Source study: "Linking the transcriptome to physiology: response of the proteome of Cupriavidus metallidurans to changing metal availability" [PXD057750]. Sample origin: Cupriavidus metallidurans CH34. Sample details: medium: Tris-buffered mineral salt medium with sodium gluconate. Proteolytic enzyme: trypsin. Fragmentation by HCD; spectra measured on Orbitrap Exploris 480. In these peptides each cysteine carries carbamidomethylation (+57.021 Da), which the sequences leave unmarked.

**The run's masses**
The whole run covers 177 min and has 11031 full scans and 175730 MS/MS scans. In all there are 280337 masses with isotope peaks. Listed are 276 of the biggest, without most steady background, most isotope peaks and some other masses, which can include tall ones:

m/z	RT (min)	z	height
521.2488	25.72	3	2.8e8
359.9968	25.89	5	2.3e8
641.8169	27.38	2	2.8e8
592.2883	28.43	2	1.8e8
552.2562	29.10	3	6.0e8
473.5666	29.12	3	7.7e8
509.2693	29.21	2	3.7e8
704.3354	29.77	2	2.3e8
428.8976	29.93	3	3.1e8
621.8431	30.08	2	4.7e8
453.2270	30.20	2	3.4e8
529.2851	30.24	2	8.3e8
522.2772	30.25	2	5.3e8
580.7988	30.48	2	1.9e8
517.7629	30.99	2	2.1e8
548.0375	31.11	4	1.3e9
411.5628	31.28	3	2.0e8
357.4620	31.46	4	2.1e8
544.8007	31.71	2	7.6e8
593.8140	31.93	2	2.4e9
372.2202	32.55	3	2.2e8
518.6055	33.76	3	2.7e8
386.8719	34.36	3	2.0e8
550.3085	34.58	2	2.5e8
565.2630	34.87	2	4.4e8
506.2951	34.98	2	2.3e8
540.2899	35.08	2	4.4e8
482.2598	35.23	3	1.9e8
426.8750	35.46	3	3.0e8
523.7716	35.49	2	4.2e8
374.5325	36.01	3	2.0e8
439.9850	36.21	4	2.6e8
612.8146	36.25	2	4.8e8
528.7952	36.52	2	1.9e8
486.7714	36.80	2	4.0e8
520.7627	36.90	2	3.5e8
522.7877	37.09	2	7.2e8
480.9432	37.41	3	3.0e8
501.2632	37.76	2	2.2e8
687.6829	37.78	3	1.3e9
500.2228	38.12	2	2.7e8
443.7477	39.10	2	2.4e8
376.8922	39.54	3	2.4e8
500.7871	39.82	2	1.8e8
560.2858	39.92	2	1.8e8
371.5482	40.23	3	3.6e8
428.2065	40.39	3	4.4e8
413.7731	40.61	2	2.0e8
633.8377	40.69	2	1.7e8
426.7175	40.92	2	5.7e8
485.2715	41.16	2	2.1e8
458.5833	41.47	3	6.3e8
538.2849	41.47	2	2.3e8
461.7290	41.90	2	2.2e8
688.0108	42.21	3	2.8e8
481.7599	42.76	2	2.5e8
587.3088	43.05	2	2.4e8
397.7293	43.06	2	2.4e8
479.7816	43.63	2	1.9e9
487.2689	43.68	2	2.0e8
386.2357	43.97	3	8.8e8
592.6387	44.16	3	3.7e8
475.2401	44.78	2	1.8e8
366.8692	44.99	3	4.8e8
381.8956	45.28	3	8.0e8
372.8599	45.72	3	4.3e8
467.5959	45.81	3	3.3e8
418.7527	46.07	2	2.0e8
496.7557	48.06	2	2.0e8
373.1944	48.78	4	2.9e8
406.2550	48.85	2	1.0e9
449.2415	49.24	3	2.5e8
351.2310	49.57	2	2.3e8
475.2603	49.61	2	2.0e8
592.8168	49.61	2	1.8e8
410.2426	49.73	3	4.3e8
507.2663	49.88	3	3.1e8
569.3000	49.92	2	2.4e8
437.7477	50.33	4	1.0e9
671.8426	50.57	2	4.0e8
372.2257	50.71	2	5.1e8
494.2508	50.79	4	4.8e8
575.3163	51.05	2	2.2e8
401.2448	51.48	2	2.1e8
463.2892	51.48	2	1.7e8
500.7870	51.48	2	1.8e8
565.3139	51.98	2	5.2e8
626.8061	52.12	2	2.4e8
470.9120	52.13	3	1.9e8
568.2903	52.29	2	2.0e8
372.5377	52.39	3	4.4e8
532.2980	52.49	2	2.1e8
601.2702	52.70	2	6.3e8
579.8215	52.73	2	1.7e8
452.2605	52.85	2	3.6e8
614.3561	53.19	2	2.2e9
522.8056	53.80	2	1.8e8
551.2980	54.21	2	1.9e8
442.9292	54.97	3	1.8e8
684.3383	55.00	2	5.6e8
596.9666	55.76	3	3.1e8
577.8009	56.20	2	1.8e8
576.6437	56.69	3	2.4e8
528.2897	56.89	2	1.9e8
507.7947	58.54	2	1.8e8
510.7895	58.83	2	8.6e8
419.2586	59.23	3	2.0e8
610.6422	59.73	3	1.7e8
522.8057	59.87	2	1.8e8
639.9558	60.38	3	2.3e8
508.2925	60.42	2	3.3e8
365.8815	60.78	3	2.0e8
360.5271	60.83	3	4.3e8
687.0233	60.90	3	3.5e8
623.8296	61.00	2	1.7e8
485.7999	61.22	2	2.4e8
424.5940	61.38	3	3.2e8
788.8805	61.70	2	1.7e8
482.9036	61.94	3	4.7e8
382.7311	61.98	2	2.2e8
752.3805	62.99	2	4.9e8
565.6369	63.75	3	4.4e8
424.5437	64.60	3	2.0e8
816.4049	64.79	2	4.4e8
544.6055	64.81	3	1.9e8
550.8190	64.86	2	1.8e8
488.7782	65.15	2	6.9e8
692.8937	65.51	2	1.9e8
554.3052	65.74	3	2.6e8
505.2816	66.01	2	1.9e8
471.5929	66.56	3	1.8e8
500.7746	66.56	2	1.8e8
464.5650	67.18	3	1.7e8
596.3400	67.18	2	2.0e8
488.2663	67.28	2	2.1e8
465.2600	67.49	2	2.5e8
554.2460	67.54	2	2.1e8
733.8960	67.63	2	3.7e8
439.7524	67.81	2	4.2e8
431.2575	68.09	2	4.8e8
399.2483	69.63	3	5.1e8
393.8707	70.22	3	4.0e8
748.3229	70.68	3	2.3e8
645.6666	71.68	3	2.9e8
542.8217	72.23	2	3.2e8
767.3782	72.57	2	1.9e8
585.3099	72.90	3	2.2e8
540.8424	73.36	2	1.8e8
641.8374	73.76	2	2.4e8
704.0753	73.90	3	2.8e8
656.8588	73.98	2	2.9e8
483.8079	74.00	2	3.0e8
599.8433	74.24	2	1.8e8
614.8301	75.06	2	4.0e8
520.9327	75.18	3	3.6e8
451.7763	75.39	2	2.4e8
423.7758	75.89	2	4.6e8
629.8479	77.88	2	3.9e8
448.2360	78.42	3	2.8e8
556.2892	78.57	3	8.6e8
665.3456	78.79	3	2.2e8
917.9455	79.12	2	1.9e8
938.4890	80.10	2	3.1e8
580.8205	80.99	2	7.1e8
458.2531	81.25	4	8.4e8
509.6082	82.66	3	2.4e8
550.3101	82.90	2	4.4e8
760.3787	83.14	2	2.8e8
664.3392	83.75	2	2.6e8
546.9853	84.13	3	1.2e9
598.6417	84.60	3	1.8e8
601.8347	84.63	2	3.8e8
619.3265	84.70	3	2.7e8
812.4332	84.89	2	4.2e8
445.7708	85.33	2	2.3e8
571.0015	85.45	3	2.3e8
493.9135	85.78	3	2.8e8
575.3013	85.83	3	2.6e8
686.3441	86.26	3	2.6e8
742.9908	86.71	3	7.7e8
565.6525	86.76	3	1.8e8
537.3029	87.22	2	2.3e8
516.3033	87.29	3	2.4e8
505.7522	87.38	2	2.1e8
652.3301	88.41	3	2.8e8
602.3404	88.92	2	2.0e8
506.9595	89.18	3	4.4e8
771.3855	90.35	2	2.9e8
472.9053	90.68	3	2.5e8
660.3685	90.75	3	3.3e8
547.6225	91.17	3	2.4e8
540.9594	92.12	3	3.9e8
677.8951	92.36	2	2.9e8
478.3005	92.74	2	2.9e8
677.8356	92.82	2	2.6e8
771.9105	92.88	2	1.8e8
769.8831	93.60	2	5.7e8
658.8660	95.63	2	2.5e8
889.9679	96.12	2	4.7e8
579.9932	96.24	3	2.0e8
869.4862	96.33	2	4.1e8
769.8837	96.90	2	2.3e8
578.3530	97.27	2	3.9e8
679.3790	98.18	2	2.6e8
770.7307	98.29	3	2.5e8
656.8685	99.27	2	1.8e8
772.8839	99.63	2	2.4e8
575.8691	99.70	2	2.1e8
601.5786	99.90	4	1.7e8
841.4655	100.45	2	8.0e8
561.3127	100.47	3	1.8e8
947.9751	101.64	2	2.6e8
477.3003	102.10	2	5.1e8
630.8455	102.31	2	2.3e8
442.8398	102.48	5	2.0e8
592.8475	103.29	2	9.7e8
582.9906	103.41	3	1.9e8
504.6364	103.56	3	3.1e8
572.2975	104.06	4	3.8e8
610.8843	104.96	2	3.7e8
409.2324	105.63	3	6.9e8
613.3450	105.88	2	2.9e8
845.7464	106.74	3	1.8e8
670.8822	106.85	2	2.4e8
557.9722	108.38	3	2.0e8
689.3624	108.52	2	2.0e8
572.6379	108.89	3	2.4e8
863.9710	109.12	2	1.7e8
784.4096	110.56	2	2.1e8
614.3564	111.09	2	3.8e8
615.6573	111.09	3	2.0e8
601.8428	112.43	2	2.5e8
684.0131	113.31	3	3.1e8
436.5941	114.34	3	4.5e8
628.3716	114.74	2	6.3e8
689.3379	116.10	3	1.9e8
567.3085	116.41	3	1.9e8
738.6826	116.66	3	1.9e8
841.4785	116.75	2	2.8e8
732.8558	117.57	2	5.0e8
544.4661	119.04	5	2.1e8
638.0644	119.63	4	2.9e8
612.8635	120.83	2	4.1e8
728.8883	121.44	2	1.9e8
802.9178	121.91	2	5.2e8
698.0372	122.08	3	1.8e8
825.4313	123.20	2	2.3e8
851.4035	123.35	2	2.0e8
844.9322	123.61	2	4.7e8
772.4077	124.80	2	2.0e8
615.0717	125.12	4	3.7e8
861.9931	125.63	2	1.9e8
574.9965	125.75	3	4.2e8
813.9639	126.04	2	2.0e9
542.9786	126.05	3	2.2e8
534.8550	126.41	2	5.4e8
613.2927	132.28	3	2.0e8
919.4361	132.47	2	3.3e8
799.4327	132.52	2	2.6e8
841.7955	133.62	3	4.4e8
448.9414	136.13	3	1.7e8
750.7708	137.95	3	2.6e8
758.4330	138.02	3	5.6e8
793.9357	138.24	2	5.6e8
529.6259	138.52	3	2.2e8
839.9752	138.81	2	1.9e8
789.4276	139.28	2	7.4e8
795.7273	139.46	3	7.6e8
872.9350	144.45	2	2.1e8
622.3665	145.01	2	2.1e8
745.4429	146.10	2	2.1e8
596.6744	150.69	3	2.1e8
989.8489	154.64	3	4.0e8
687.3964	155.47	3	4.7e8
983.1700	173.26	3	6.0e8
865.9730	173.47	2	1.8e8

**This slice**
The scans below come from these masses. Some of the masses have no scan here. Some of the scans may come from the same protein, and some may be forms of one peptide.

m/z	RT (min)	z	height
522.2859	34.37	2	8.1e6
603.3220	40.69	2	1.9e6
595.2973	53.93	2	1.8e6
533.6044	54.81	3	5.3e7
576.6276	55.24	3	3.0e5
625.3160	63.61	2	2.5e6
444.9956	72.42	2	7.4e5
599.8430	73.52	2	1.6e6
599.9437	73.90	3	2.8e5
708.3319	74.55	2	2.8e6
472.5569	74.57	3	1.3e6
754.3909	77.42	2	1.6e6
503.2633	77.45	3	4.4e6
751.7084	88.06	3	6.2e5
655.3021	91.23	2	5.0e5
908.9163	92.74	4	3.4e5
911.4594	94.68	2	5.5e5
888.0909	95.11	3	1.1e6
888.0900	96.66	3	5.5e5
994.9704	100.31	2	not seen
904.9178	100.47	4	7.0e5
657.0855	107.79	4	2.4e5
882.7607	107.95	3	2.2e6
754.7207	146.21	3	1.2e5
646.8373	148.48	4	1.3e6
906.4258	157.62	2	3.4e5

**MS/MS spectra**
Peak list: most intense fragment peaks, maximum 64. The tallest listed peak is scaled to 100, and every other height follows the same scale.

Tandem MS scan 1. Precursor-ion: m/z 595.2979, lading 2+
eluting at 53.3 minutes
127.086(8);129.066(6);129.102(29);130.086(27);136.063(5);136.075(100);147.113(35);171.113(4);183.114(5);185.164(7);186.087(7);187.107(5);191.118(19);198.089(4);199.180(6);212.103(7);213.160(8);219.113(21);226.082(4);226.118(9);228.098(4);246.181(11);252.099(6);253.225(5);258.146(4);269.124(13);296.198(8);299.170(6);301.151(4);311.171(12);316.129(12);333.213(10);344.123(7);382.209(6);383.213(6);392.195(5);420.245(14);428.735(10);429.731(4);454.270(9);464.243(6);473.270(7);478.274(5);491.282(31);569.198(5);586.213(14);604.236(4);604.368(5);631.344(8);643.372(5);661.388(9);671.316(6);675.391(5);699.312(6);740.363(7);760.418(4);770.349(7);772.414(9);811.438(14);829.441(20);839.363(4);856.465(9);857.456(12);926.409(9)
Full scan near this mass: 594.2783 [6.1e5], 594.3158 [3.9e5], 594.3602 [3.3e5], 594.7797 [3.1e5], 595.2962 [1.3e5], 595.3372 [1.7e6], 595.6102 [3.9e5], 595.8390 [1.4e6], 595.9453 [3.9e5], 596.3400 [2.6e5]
Suggested sequence: no peptide assigned

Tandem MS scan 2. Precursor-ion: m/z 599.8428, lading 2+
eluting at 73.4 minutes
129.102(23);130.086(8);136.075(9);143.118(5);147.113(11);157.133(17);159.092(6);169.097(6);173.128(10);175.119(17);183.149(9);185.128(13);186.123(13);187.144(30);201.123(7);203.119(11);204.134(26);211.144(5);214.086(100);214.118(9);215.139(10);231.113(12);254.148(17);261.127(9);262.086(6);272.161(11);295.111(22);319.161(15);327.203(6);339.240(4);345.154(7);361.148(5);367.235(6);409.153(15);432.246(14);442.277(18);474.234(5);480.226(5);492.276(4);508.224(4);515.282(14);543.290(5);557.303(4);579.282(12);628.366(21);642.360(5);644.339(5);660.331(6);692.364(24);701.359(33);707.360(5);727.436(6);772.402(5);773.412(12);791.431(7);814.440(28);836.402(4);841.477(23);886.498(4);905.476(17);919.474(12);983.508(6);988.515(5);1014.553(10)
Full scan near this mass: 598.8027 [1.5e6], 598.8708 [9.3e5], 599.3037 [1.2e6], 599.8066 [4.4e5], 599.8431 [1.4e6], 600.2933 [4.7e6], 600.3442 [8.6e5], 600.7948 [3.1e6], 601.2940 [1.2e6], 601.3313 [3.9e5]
Suggested sequence: ALSIIGSDAPVR
How sure: 99%
Protein: Protein nucleotidyltransferase YdiU (ydiU, Q1LM83)
Peaks accounted for: y1 at 175.12; y4 at 442.28; y5 at 557.30; y6 at 644.34; y7 at 701.36; y8 at 814.44; y10 at 1014.55; b2 at 185.13; b3 at 272.16; b3-H2O at 254.15; b4-H2O at 367.24; a2 at 157.13
Further peaks fit a co-eluting peptide: FM(+15.99)NVLM(+15.99)LDGK, charge 2, m/z 600.29; its peaks: y1 at 147.11; y2 at 204.13; b2 at 295.11; y3 at 319.16; b3 at 409.15; y4 at 432.25; b4 at 508.22; y5 at 579.28; y6 at 692.36; y7 at 791.43; y8 at 905.48

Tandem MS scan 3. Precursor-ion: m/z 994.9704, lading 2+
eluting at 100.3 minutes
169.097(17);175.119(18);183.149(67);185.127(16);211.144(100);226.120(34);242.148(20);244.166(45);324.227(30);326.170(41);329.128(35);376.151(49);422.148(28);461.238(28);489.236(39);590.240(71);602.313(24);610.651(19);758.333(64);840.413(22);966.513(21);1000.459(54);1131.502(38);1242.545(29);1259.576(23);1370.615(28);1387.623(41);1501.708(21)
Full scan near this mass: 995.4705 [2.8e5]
Suggested sequence: YDPLIQQMGGKPAPACGW
How sure: 99%
Protein: Histidine--tRNA ligase (hisS, Q1LLJ2)
Peaks accounted for: y3 at 422.15; y5 at 590.24; y7 at 758.33; y10 at 1000.46; y11 at 1131.50; y12 at 1259.58; y13 at 1387.62; b3 at 376.15; b4 at 489.24; b5 at 602.31; y12-NH3 at 1242.55; y13-NH3 at 1370.62; b7-H2O at 840.41; a4 at 461.24; int PA at 169.10; int PL-CO at 183.15; int PL at 211.14; int IQ at 242.15; int PLI at 324.23; int DPL at 326.17; int PAC at 329.13

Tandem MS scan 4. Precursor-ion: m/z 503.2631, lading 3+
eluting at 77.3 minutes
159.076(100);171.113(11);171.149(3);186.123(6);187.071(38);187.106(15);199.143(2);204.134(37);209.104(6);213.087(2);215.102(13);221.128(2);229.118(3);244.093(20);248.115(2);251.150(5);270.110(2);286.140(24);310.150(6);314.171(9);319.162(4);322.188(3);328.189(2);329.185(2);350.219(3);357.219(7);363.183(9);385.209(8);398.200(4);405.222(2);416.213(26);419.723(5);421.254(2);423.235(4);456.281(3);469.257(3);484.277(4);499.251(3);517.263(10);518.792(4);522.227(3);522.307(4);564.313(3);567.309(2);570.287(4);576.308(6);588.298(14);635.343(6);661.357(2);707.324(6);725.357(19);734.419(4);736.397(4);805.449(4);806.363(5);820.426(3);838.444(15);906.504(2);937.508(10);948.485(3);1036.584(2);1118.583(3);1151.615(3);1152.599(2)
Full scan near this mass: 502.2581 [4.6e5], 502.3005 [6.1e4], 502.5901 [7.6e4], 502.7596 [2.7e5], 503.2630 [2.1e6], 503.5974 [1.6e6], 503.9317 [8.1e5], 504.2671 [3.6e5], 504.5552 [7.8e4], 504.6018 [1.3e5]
Suggested sequence: DAGLDVVLHATPDGK
How sure: 99%
Protein: Histidine--tRNA ligase (hisS, Q1LLJ2)
Peaks accounted for: y2 at 204.13; y3 at 319.16; y4 at 416.21; y5 at 517.26; y6 at 588.30; y7 at 725.36; y7++ at 363.18; y8 at 838.44; y8++ at 419.72; y9 at 937.51; y9++ at 469.26; y10 at 1036.58; y10++ at 518.79; y11 at 1151.62; y11++ at 576.31; y13++ at 661.36; b2 at 187.07; b3 at 244.09; y2-H2O at 186.12; y2-NH3 at 187.11; y4-H2O at 398.20; y5-H2O at 499.25; y6-H2O at 570.29; y6-NH3++ at 286.14; y8-H2O at 820.43; y11-H2O++ at 567.31; a2 at 159.08; int GL at 171.11; int VV-CO at 171.15; int VV at 199.14; int HA at 209.10; int PD at 213.09; int DV at 215.10; int LD at 229.12; int LH at 251.15; int PDG at 270.11; int HAT at 310.15; int DVV at 314.17; int LHA at 322.19; int LDV at 328.19; int VLH at 350.22; int GLDV at 385.21; int VLHA at 421.25; int LHAT at 423.24

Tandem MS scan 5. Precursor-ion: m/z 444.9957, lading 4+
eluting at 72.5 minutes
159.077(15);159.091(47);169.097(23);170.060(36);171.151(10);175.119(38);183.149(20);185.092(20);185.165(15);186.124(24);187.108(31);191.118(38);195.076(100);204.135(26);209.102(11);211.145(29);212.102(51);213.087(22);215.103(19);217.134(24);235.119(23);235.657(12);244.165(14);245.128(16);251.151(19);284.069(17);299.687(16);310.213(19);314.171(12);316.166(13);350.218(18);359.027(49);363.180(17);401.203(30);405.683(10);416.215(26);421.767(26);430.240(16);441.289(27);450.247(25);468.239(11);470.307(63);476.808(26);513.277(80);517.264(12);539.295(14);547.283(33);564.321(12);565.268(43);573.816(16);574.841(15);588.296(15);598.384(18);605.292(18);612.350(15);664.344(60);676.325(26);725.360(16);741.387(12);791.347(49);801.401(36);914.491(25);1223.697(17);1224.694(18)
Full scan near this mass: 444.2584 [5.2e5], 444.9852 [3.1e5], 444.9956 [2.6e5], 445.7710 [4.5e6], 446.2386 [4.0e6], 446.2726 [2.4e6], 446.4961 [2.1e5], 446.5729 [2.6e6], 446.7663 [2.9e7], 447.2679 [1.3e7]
Relative to scan 4, this peptide measures about 269.19 Da heavier. Recurring here: that scan's y2, y4, y5, y6, y7 and y7++. Shifted by that mass: that scan's b3 to 513.28 (b5 here).
Suggested sequence: LRDAGLDVVLHATPDGK
How sure: 90%
Protein: Histidine--tRNA ligase (hisS, Q1LLJ2)
Peaks accounted for: y2 at 204.14; y4 at 416.22; y5 at 517.26; y6 at 588.30; y7 at 725.36; y7++ at 363.18; b5 at 513.28; b7 at 741.39; y2-H2O at 186.12; y2-NH3 at 187.11

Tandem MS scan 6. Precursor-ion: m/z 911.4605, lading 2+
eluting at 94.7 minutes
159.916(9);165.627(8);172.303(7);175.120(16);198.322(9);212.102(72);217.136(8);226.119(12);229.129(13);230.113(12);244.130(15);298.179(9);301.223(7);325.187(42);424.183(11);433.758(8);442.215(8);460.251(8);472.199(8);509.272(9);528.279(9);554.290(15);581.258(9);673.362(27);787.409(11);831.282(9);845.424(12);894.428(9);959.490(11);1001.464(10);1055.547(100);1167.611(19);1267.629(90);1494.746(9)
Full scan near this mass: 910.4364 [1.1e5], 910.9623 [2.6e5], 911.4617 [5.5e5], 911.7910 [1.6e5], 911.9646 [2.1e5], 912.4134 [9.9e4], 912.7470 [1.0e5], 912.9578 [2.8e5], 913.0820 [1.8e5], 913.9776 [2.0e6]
Suggested sequence: TGAPNLPDPLGDNVVGER with an M+1 precursor
How sure: 90%
Protein: Bifunctional (P)ppGpp synthetase II and guanosine-3',5'-bis pyrophosphate 3'-pyrophosphohydrolase (spoT, Q1LQ32)
Peaks accounted for: y1 at 175.12; y4 at 460.25; y6 at 673.36; y8 at 845.42; y10 at 1055.55; y10++ at 528.28; y12 at 1267.63; y14 at 1494.75; b3 at 230.11; b6 at 554.29; y15-H2O++ at 787.41; b3-H2O at 212.10; b5-NH3 at 424.18; b10-NH3 at 959.49; int GAP at 226.12; int PNL at 325.19

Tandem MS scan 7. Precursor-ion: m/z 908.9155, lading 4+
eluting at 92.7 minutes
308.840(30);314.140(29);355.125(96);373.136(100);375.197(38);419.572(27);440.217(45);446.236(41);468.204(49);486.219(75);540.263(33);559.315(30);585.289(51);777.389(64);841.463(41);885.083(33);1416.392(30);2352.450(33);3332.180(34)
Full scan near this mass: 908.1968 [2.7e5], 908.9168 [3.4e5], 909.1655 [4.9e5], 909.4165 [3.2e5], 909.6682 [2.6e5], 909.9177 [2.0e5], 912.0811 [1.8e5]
Suggested sequence: EENLVPDTQGCDVYMVHQGELANQQAM(+15.99)IAAER
How sure: 60%
Protein: Histidine--tRNA ligase (hisS, Q1LLJ2), if the peptide is right
Peaks accounted for: y3 at 375.20; y4 at 446.24; y5 at 559.32; y7 at 777.39; b3 at 373.14; b4 at 486.22; b5 at 585.29; b3-H2O at 355.13; b4-H2O at 468.20

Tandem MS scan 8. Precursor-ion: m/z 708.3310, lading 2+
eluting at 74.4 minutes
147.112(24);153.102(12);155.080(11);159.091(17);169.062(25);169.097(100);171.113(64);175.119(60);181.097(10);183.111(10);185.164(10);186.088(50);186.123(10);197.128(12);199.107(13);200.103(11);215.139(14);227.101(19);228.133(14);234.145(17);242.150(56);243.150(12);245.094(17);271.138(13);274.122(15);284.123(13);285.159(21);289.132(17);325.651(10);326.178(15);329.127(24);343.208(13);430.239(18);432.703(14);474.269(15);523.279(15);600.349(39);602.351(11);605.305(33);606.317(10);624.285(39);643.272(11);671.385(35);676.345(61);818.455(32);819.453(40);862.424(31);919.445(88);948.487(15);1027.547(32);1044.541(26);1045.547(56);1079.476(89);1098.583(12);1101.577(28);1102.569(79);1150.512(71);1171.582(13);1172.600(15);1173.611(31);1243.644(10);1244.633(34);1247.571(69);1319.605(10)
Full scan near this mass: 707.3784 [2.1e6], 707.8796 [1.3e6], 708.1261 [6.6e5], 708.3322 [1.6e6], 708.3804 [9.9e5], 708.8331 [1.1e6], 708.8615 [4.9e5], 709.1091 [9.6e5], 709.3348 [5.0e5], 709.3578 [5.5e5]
Suggested sequence: PAPACGWAMGIER
How sure: 99%
Protein: Histidine--tRNA ligase (hisS, Q1LLJ2)
Peaks accounted for: y1 at 175.12; y4 at 474.27; y5 at 605.31; y6 at 676.35; y7 at 862.42; y8 at 919.45; y9 at 1079.48; y10 at 1150.51; y11 at 1247.57; y11++ at 624.29; b2 at 169.10; int PAC at 329.13; Imm-W at 159.09

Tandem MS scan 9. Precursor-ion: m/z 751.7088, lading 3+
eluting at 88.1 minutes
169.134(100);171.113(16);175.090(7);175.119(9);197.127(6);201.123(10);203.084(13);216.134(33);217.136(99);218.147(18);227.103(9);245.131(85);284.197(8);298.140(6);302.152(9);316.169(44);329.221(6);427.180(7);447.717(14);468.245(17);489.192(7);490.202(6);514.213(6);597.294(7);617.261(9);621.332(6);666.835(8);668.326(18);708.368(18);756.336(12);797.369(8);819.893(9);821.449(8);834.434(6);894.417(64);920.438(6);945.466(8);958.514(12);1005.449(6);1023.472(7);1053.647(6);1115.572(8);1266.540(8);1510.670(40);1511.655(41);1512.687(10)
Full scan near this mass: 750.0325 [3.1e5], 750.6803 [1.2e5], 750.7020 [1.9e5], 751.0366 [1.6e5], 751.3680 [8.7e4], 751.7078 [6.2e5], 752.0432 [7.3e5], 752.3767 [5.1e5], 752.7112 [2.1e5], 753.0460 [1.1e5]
Suggested sequence: LMAVLSKPFDEQPEAESYAK
How sure: 99%
Protein: Protein nucleotidyltransferase YdiU (ydiU, Q1LM83)
Peaks accounted for: y2 at 218.15; y4 at 468.25; y5 at 597.29; y6 at 668.33; y7 at 797.37; y8 at 894.42; y8++ at 447.72; y11 at 1266.54; y13 at 1510.67; y14++ at 819.89; b2 at 245.13; b3 at 316.17; y2-NH3 at 201.12; y9-NH3 at 1005.45; a2 at 217.14; int AV at 171.11; int MA-CO at 175.09; int MA at 203.08; int SK at 216.13; int PE at 227.10; int AVL at 284.20; int PEA at 298.14; int MAV at 302.15; int LSK at 329.22; int PEAE at 427.18; int PEAES at 514.21; int PFDEQ at 617.26

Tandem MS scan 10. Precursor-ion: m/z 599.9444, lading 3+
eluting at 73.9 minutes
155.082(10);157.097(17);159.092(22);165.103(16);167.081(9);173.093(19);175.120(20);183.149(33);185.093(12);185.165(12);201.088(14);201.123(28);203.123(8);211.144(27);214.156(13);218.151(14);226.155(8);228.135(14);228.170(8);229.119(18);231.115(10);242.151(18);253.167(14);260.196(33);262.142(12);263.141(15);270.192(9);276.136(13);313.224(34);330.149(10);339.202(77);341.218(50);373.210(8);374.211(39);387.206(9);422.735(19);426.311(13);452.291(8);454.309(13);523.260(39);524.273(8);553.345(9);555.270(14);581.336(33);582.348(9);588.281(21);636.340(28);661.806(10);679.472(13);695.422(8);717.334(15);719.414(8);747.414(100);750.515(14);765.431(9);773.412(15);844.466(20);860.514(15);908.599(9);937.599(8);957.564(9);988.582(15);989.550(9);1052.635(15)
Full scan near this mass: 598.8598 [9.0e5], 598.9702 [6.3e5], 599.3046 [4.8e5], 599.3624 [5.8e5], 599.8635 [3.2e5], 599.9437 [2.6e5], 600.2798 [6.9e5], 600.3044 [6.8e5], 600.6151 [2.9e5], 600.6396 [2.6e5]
Suggested sequence: EAFQFSDEAHLGQYR
How sure: 99%
Protein: Bifunctional (P)ppGpp synthetase II and guanosine-3',5'-bis pyrophosphate 3'-pyrophosphohydrolase (spoT, Q1LQ32)
Peaks accounted for: y1 at 175.12; y4 at 523.26; y5 at 636.34; y6 at 773.41; y6++ at 387.21; y10++ at 588.28; y11++ at 661.81; b2 at 201.09; y12-NH3++ at 717.33; b3-H2O at 330.15; a2 at 173.09

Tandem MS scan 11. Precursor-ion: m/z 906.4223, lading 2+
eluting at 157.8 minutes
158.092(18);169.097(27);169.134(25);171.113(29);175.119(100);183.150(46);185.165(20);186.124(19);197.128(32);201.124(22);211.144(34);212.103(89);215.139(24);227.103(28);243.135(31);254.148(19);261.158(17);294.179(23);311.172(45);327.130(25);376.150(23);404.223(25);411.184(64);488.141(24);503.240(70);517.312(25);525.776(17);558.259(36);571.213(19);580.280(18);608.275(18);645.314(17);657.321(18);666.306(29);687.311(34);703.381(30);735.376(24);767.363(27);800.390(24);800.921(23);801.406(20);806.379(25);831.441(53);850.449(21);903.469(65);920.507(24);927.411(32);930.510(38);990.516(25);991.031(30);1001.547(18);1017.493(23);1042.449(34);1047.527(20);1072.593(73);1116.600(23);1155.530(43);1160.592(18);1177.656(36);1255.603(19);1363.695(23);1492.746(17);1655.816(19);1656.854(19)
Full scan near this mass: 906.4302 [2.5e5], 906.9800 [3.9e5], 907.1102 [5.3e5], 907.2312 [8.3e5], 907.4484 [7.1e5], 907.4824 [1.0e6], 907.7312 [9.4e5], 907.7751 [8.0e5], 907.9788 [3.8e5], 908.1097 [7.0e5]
Suggested sequence: (-17.03)-QLADFVIDNFYPACR
How sure: 99%
Protein: Protein nucleotidyltransferase YdiU (ydiU, Q1LM83)
Peaks accounted for: y1 at 175.12; y4 at 503.24; y5 at 666.31; y7 at 927.41; y8 at 1042.45; y9 at 1155.53; b4 at 411.18; b5 at 558.26; b6 at 657.32; y1-NH3 at 158.09; a2 at 197.13

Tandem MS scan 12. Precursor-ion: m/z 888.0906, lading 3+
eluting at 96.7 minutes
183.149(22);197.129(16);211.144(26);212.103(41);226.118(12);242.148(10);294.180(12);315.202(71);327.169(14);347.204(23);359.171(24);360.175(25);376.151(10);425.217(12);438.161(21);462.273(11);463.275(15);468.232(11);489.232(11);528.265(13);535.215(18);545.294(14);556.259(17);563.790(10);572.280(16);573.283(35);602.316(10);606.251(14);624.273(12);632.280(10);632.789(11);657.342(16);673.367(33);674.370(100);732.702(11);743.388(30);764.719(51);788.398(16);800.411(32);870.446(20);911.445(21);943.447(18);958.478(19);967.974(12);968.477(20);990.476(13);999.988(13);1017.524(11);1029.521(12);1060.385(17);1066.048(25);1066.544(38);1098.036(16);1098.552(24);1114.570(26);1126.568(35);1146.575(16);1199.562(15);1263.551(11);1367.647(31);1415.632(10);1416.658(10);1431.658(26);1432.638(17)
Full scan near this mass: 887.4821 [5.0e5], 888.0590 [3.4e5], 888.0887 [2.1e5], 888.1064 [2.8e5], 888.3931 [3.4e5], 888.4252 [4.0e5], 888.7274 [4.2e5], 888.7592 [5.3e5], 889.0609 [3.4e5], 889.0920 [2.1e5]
Relative to scan 3, the neutral mass is about 673.32 Da heavier. Recurring here: that scan's b3, b4 and b5. Shifted by that mass: that scan's y5 to 1263.55 (y11 here), y7 to 1431.66 (y13 here).
Suggested sequence: YDPLIQQMGGKPAPACGWAM(+15.99)GIER
How sure: 90%
Protein: Histidine--tRNA ligase (hisS, Q1LLJ2)
Peaks accounted for: y8++ at 468.23; y11 at 1263.55; y11++ at 632.28; y13 at 1431.66; b3 at 376.15; b4 at 489.23; b5 at 602.32; y11-CH4SO at 1199.56; y13-CH4SO at 1367.65

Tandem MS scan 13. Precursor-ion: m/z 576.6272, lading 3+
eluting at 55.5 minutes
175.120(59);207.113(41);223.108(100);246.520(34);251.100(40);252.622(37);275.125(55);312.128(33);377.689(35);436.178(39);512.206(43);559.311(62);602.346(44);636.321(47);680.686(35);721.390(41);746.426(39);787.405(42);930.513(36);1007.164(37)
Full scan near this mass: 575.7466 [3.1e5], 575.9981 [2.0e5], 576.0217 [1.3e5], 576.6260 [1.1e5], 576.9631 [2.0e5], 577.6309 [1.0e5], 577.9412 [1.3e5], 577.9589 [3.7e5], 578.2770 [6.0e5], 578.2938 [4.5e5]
Suggested sequence: not identified

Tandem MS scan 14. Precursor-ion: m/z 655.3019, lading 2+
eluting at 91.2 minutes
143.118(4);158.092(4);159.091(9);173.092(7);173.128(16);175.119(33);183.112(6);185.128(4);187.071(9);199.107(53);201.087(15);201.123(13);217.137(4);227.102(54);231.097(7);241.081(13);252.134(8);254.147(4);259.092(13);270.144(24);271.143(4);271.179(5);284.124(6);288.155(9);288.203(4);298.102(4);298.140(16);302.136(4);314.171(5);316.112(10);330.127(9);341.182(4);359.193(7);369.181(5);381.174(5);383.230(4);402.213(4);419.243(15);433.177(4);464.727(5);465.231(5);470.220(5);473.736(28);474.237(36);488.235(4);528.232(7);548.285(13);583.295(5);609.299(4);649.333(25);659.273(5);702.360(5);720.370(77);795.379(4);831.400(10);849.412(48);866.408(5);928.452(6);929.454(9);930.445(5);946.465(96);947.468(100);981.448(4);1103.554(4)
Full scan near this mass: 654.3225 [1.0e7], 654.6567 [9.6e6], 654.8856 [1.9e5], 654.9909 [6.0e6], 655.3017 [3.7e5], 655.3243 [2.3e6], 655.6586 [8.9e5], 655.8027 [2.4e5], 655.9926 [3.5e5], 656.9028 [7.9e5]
Suggested sequence: AAWDAWAAEYR
How sure: 90%
Protein: Protein nucleotidyltransferase YdiU (ydiU, Q1LM83)
Peaks accounted for: y1 at 175.12; y5 at 609.30; y6 at 795.38; y7 at 866.41; y8 at 981.45; y1-NH3 at 158.09; Imm-W at 159.09

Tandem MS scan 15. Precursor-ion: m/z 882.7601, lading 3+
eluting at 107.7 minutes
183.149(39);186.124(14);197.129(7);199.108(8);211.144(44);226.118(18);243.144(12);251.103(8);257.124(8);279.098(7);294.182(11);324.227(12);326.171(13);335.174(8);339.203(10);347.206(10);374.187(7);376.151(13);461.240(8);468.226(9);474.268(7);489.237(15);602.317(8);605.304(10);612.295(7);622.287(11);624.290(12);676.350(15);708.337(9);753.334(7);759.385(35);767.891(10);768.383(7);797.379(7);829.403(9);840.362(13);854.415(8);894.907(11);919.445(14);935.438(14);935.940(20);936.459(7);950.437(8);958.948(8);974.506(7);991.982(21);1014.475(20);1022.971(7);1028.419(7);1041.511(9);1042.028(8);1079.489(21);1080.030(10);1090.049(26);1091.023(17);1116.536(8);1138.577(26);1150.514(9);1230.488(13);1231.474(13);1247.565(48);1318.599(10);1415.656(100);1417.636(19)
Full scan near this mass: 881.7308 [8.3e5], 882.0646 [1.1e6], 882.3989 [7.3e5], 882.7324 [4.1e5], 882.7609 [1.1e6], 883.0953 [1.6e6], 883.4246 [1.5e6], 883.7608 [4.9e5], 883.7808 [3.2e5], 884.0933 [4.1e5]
Relative to scan 12, this peptide measures about 15.99 Da lighter. The peaks in common include scan 12's b3, b4 and b5. Shifted by that mass, divided by the ion's charge: scan 12's y11 to 1247.57, y11++ to 624.29, y13 to 1415.66.
Suggested sequence: YDPLIQQMGGKPAPACGWAMGIER
How sure: 99%
Protein: Histidine--tRNA ligase (hisS, Q1LLJ2)
Peaks accounted for: y4 at 474.27; y5 at 605.30; y6 at 676.35; y8 at 919.45; y9 at 1079.49; y10 at 1150.51; y11 at 1247.57; y11++ at 624.29; y12 at 1318.60; y13 at 1415.66; y13++ at 708.34; y16++ at 829.40; y17++ at 894.91; y18++ at 958.95; y19++ at 1022.97; b2 at 279.10; b3 at 376.15; b4 at 489.24; b5 at 602.32; y18-NH3++ at 950.44; y19-NH3++ at 1014.48; a2 at 251.10; a4 at 461.24; int GGK at 243.14; int PLI at 324.23; int DPL at 326.17; int MGGK at 374.19
Further peaks fit a co-eluting peptide: ASDANPQIFGTPTISDGMSMGTEGMK, charge 3, m/z 881.73; its peaks: y3 at 335.17; y6 at 622.29; b8 at 797.38; y8 at 840.36; y10 at 1028.42; y12 at 1230.49

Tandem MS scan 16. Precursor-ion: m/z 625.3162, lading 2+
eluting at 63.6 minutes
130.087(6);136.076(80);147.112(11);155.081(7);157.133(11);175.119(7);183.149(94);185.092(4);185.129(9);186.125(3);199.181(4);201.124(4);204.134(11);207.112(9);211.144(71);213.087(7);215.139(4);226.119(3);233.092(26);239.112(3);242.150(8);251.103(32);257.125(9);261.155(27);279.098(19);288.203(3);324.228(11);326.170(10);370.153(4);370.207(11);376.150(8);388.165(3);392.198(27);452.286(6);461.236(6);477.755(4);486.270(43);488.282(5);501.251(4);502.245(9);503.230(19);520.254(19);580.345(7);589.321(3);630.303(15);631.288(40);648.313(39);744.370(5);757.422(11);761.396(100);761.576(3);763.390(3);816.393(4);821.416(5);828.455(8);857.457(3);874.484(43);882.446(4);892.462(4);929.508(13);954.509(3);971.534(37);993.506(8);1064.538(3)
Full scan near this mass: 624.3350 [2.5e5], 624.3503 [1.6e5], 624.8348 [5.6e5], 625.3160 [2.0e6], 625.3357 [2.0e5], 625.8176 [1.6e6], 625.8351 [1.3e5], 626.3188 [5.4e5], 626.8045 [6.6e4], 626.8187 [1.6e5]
Against scan 3, the neutral mass is about 739.31 Da lighter. Shared peaks include scan 3's b3. Moved by the same mass: scan 3's y10 to 261.16 (y3 here), y11 to 392.20 (y4 here), y13 to 648.31 (y6 here).
Suggested sequence: YDPLIQQMGGK
How sure: 99%
Protein: Histidine--tRNA ligase (hisS, Q1LLJ2)
Peaks accounted for: y1 at 147.11; y2 at 204.13; y3 at 261.16; y4 at 392.20; y5 at 520.25; y6 at 648.31; y7 at 761.40; y8 at 874.48; y9 at 971.53; y9++ at 486.27; b2 at 279.10; b3 at 376.15; y1-NH3 at 130.09; y2-H2O at 186.13; y5-NH3 at 503.23; y6-NH3 at 631.29; y7-NH3 at 744.37; y8-NH3 at 857.46; y9-NH3 at 954.51; y9-NH3++ at 477.76; a2 at 251.10; int PL-CO at 183.15; int DP-CO at 185.09; int PL at 211.14; int DP at 213.09; int IQ at 242.15; int QQ at 257.13; int PLI at 324.23; int DPL at 326.17; int IQQ at 370.21; int QQM at 388.17; int PLIQ at 452.29; int IQQM at 501.25; int PLIQQ at 580.35; Imm-Y at 136.08

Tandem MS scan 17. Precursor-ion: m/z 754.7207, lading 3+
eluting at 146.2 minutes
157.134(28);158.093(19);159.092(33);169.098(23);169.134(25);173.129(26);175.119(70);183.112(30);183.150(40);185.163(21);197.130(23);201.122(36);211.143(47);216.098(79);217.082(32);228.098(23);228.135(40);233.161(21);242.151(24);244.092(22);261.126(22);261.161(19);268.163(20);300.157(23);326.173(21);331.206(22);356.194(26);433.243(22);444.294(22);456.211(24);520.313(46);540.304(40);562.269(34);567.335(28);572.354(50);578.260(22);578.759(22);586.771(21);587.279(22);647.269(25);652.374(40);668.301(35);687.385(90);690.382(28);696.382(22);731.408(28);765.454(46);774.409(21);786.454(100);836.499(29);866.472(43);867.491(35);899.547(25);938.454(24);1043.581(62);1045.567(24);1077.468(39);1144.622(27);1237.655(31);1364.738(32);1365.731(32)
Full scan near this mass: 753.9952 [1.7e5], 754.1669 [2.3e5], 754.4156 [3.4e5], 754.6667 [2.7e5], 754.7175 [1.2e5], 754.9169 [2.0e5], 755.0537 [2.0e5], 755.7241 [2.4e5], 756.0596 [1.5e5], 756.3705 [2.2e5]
Suggested sequence: not identified

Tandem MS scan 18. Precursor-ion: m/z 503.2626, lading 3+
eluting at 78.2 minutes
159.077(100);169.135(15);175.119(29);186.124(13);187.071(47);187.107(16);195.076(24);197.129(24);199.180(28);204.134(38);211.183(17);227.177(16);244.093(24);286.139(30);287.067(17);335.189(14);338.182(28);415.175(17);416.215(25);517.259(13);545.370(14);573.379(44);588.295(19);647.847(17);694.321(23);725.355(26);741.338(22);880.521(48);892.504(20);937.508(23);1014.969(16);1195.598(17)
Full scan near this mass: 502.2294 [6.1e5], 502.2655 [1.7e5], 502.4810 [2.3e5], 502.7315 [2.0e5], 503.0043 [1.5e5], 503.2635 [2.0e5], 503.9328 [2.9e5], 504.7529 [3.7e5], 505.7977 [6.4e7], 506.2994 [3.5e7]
The same precursor as scan 4. The peaks in common include scan 4's b2, b3, y2, y4, y5, y6, y7 and y9.
Suggested sequence: DAGLDVVLHATPDGK
How sure: 99%
Protein: Histidine--tRNA ligase (hisS, Q1LLJ2)
Peaks accounted for: y2 at 204.13; y4 at 416.22; y5 at 517.26; y6 at 588.30; y7 at 725.36; y9 at 937.51; b2 at 187.07; b3 at 244.09; y2-H2O at 186.12; y2-NH3 at 187.11; y6-NH3++ at 286.14; a2 at 159.08

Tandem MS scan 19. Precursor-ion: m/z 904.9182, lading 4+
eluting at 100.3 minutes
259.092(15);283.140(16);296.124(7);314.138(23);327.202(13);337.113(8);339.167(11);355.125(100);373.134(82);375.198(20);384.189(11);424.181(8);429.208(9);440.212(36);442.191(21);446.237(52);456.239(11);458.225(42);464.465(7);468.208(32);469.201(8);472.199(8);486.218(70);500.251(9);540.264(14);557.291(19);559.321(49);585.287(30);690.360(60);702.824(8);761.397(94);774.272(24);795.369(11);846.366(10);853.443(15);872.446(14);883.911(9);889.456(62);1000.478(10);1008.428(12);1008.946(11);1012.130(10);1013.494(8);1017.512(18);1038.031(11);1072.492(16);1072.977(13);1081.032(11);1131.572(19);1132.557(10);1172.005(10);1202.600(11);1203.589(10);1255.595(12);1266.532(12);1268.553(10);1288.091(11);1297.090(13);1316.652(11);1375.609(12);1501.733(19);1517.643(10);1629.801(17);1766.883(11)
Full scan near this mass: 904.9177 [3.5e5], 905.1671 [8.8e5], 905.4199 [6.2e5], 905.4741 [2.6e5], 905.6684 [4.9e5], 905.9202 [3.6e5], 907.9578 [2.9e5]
Suggested sequence: EENLVPDTQGCDVYMVHQGELANQQAMIAAER
How sure: 99%
Protein: Histidine--tRNA ligase (hisS, Q1LLJ2)
Peaks accounted for: y3 at 375.20; y4 at 446.24; y5 at 559.32; y6 at 690.36; y7 at 761.40; y8 at 889.46; y9 at 1017.51; y11 at 1202.60; y14 at 1501.73; y15 at 1629.80; b2 at 259.09; b3 at 373.13; b4 at 486.22; b5 at 585.29; y4-NH3 at 429.21; y9-NH3 at 1000.48; y9-H2O++ at 500.25; b3-H2O at 355.13; b4-H2O at 468.21; a4 at 458.23; a5 at 557.29; int NLV at 327.20; int PDTQ at 442.19

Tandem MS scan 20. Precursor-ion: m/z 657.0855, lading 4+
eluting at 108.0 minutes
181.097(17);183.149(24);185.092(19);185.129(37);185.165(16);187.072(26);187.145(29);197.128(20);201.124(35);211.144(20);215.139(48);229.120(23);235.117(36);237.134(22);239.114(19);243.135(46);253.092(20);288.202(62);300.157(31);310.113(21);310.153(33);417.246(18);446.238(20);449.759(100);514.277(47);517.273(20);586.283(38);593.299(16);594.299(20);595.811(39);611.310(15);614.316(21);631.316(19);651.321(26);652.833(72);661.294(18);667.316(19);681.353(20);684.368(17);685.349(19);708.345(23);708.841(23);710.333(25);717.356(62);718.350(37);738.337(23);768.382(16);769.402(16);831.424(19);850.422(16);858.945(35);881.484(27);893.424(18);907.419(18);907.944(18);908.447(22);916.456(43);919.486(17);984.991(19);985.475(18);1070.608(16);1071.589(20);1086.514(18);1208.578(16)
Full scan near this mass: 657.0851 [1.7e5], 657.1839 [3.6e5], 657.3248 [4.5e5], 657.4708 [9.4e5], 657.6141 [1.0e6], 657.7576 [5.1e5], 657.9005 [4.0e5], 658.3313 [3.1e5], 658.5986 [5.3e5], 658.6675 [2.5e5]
Suggested sequence: unassigned

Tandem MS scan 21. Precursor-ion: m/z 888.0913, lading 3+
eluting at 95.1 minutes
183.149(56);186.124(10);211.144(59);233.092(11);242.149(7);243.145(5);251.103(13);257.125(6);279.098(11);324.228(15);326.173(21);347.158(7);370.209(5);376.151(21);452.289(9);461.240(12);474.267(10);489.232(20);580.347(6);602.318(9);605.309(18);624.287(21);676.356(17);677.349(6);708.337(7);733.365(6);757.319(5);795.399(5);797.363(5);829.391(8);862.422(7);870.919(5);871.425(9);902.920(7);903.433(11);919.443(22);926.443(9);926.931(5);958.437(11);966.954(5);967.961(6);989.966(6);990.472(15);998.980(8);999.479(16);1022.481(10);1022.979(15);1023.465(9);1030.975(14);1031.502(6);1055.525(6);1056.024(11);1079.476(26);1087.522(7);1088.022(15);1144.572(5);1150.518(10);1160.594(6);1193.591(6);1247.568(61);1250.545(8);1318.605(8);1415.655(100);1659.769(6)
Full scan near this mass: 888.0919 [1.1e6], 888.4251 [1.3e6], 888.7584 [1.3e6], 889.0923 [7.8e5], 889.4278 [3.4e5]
The same precursor as scan 12, but 2 min earlier. A modification may sit on another residue here, which would move the fragments between the two sites. The peaks in common include that scan's b3, b4 and b5.
Suggested sequence: YDPLIQQM(+15.99)GGKPAPACGWAMGIER
How sure: 99%
Protein: Histidine--tRNA ligase (hisS, Q1LLJ2)
Peaks accounted for: y4 at 474.27; y5 at 605.31; y6 at 676.36; y7 at 862.42; y8 at 919.44; y9 at 1079.48; y10 at 1150.52; y11 at 1247.57; y11++ at 624.29; y12 at 1318.61; y13 at 1415.66; y13++ at 708.34; y16++ at 829.39; y17++ at 902.92; y18++ at 966.95; y19++ at 1030.98; y20++ at 1087.52; y22+++ at 795.40; b2 at 279.10; b3 at 376.15; b4 at 489.23; b5 at 602.32; y17-CH4SO++ at 870.92; y18-NH3++ at 958.44; y19-CH4SO++ at 998.98; y20-CH4SO++ at 1055.53; a2 at 251.10; a4 at 461.24; int PL-CO at 183.15; int GK at 186.12; int PL at 211.14; int IQ at 242.15; int GGK at 243.15; int QQ at 257.13; int PLI at 324.23; int DPL at 326.17; int IQQ at 370.21; int PLIQ at 452.29; int PLIQQ at 580.35; y17-CH4SO++ iso1 at 871.43; y19-CH4SO++ iso1 at 999.48; y20-CH4SO++ iso1 at 1056.02; y20++ iso1 at 1088.02

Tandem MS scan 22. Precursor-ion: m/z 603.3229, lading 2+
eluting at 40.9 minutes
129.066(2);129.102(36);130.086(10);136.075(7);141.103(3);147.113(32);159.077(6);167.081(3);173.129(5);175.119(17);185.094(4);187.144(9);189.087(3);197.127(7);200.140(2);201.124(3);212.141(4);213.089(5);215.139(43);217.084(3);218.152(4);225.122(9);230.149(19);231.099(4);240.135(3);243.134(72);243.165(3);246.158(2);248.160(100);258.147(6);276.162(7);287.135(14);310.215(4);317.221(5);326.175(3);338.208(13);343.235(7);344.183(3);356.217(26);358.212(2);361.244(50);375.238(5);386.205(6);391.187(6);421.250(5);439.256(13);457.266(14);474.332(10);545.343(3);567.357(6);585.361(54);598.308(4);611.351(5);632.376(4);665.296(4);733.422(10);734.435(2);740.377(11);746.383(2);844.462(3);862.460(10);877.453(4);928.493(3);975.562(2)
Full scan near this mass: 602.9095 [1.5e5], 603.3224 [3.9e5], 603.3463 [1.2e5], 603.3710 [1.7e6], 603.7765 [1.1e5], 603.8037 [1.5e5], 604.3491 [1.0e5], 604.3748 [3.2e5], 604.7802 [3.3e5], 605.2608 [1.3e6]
Suggested sequence: ETIETSAVVTR
How sure: 90%
Protein: Protein nucleotidyltransferase YdiU (ydiU, Q1LM83)
Peaks accounted for: y1 at 175.12; y2 at 276.16; y3 at 375.24; y5 at 545.34; y6 at 632.38; y7 at 733.42; y8 at 862.46; y9 at 975.56; b2 at 231.10; b3 at 344.18; y3-NH3 at 358.21; y8-H2O at 844.46; b2-H2O at 213.09; b3-H2O at 326.18

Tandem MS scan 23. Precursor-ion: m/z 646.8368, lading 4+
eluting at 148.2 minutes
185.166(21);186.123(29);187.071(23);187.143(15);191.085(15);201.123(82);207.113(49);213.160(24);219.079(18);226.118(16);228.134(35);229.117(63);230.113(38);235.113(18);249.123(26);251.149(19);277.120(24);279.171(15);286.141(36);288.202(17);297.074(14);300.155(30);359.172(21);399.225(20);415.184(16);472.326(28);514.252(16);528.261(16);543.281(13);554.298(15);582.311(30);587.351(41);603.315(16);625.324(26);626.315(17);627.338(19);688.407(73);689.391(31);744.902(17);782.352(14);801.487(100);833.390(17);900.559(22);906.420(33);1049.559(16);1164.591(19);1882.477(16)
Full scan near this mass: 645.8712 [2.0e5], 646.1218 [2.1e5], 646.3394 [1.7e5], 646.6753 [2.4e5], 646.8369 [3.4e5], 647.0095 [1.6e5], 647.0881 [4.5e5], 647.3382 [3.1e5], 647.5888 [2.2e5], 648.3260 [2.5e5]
Suggested sequence: no reliable match

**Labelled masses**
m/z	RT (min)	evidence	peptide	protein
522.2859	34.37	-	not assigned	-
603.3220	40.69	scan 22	ETIETSAVVTR	ydiU
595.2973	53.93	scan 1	not assigned	-
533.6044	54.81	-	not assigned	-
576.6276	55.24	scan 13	not assigned	-
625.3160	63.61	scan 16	YDPLIQQMGGK	hisS
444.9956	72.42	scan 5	LRDAGLDVVLHATPDGK	hisS
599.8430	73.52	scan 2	ALSIIGSDAPVR	ydiU
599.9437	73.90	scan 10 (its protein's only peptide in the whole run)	EAFQFSDEAHLGQYR	spoT (rests on one peptide)
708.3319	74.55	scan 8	PAPACGWAMGIER	hisS
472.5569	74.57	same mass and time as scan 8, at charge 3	PAPACGWAMGIER	hisS
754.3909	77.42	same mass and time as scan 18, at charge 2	DAGLDVVLHATPDGK	hisS
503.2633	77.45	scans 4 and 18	DAGLDVVLHATPDGK	hisS
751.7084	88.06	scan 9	LMAVLSKPFDEQPEAESYAK	ydiU
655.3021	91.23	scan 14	AAWDAWAAEYR	ydiU
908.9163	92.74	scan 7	EENLVPDTQGCDVYMVHQGELANQQAM(+15.99)IAAER (uncertain)	hisS, if the peptide is right
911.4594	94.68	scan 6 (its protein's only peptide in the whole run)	TGAPNLPDPLGDNVVGER with an M+1 precursor	spoT (rests on one peptide)
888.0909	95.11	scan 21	YDPLIQQM(+15.99)GGKPAPACGWAMGIER	hisS
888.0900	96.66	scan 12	YDPLIQQMGGKPAPACGWAM(+15.99)GIER	hisS
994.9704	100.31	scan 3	YDPLIQQMGGKPAPACGW	hisS
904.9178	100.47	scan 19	EENLVPDTQGCDVYMVHQGELANQQAMIAAER	hisS
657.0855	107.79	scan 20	not assigned	-
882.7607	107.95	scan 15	YDPLIQQMGGKPAPACGWAMGIER	hisS
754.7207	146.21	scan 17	not assigned	-
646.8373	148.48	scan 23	not assigned	-
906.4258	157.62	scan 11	(-17.03)-QLADFVIDNFYPACR	ydiU

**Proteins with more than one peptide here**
- Scans 2, 9, 11, 14 and 22: 5 peptides of Protein nucleotidyltransferase YdiU (ydiU, Q1LM83). These scans cover residues 195-206, 208-218, 243-257, 451-461 and 510-529 of its 544 residues.
- Scans 3, 4, 5, 8, 12, 15, 16, 18, 19 and 21: 7 peptides of Histidine--tRNA ligase (hisS, Q1LLJ2). These scans cover residues 295-318 and 325-373 of its 447 residues. Scan 7 may belong here too.
- Scans 6 and 10: 2 peptides of Bifunctional (P)ppGpp synthetase II and guanosine-3',5'-bis pyrophosphate 3'-pyrophosphohydrolase (spoT, Q1LQ32). These scans cover residues 73-90 and 177-191 of its 874 residues.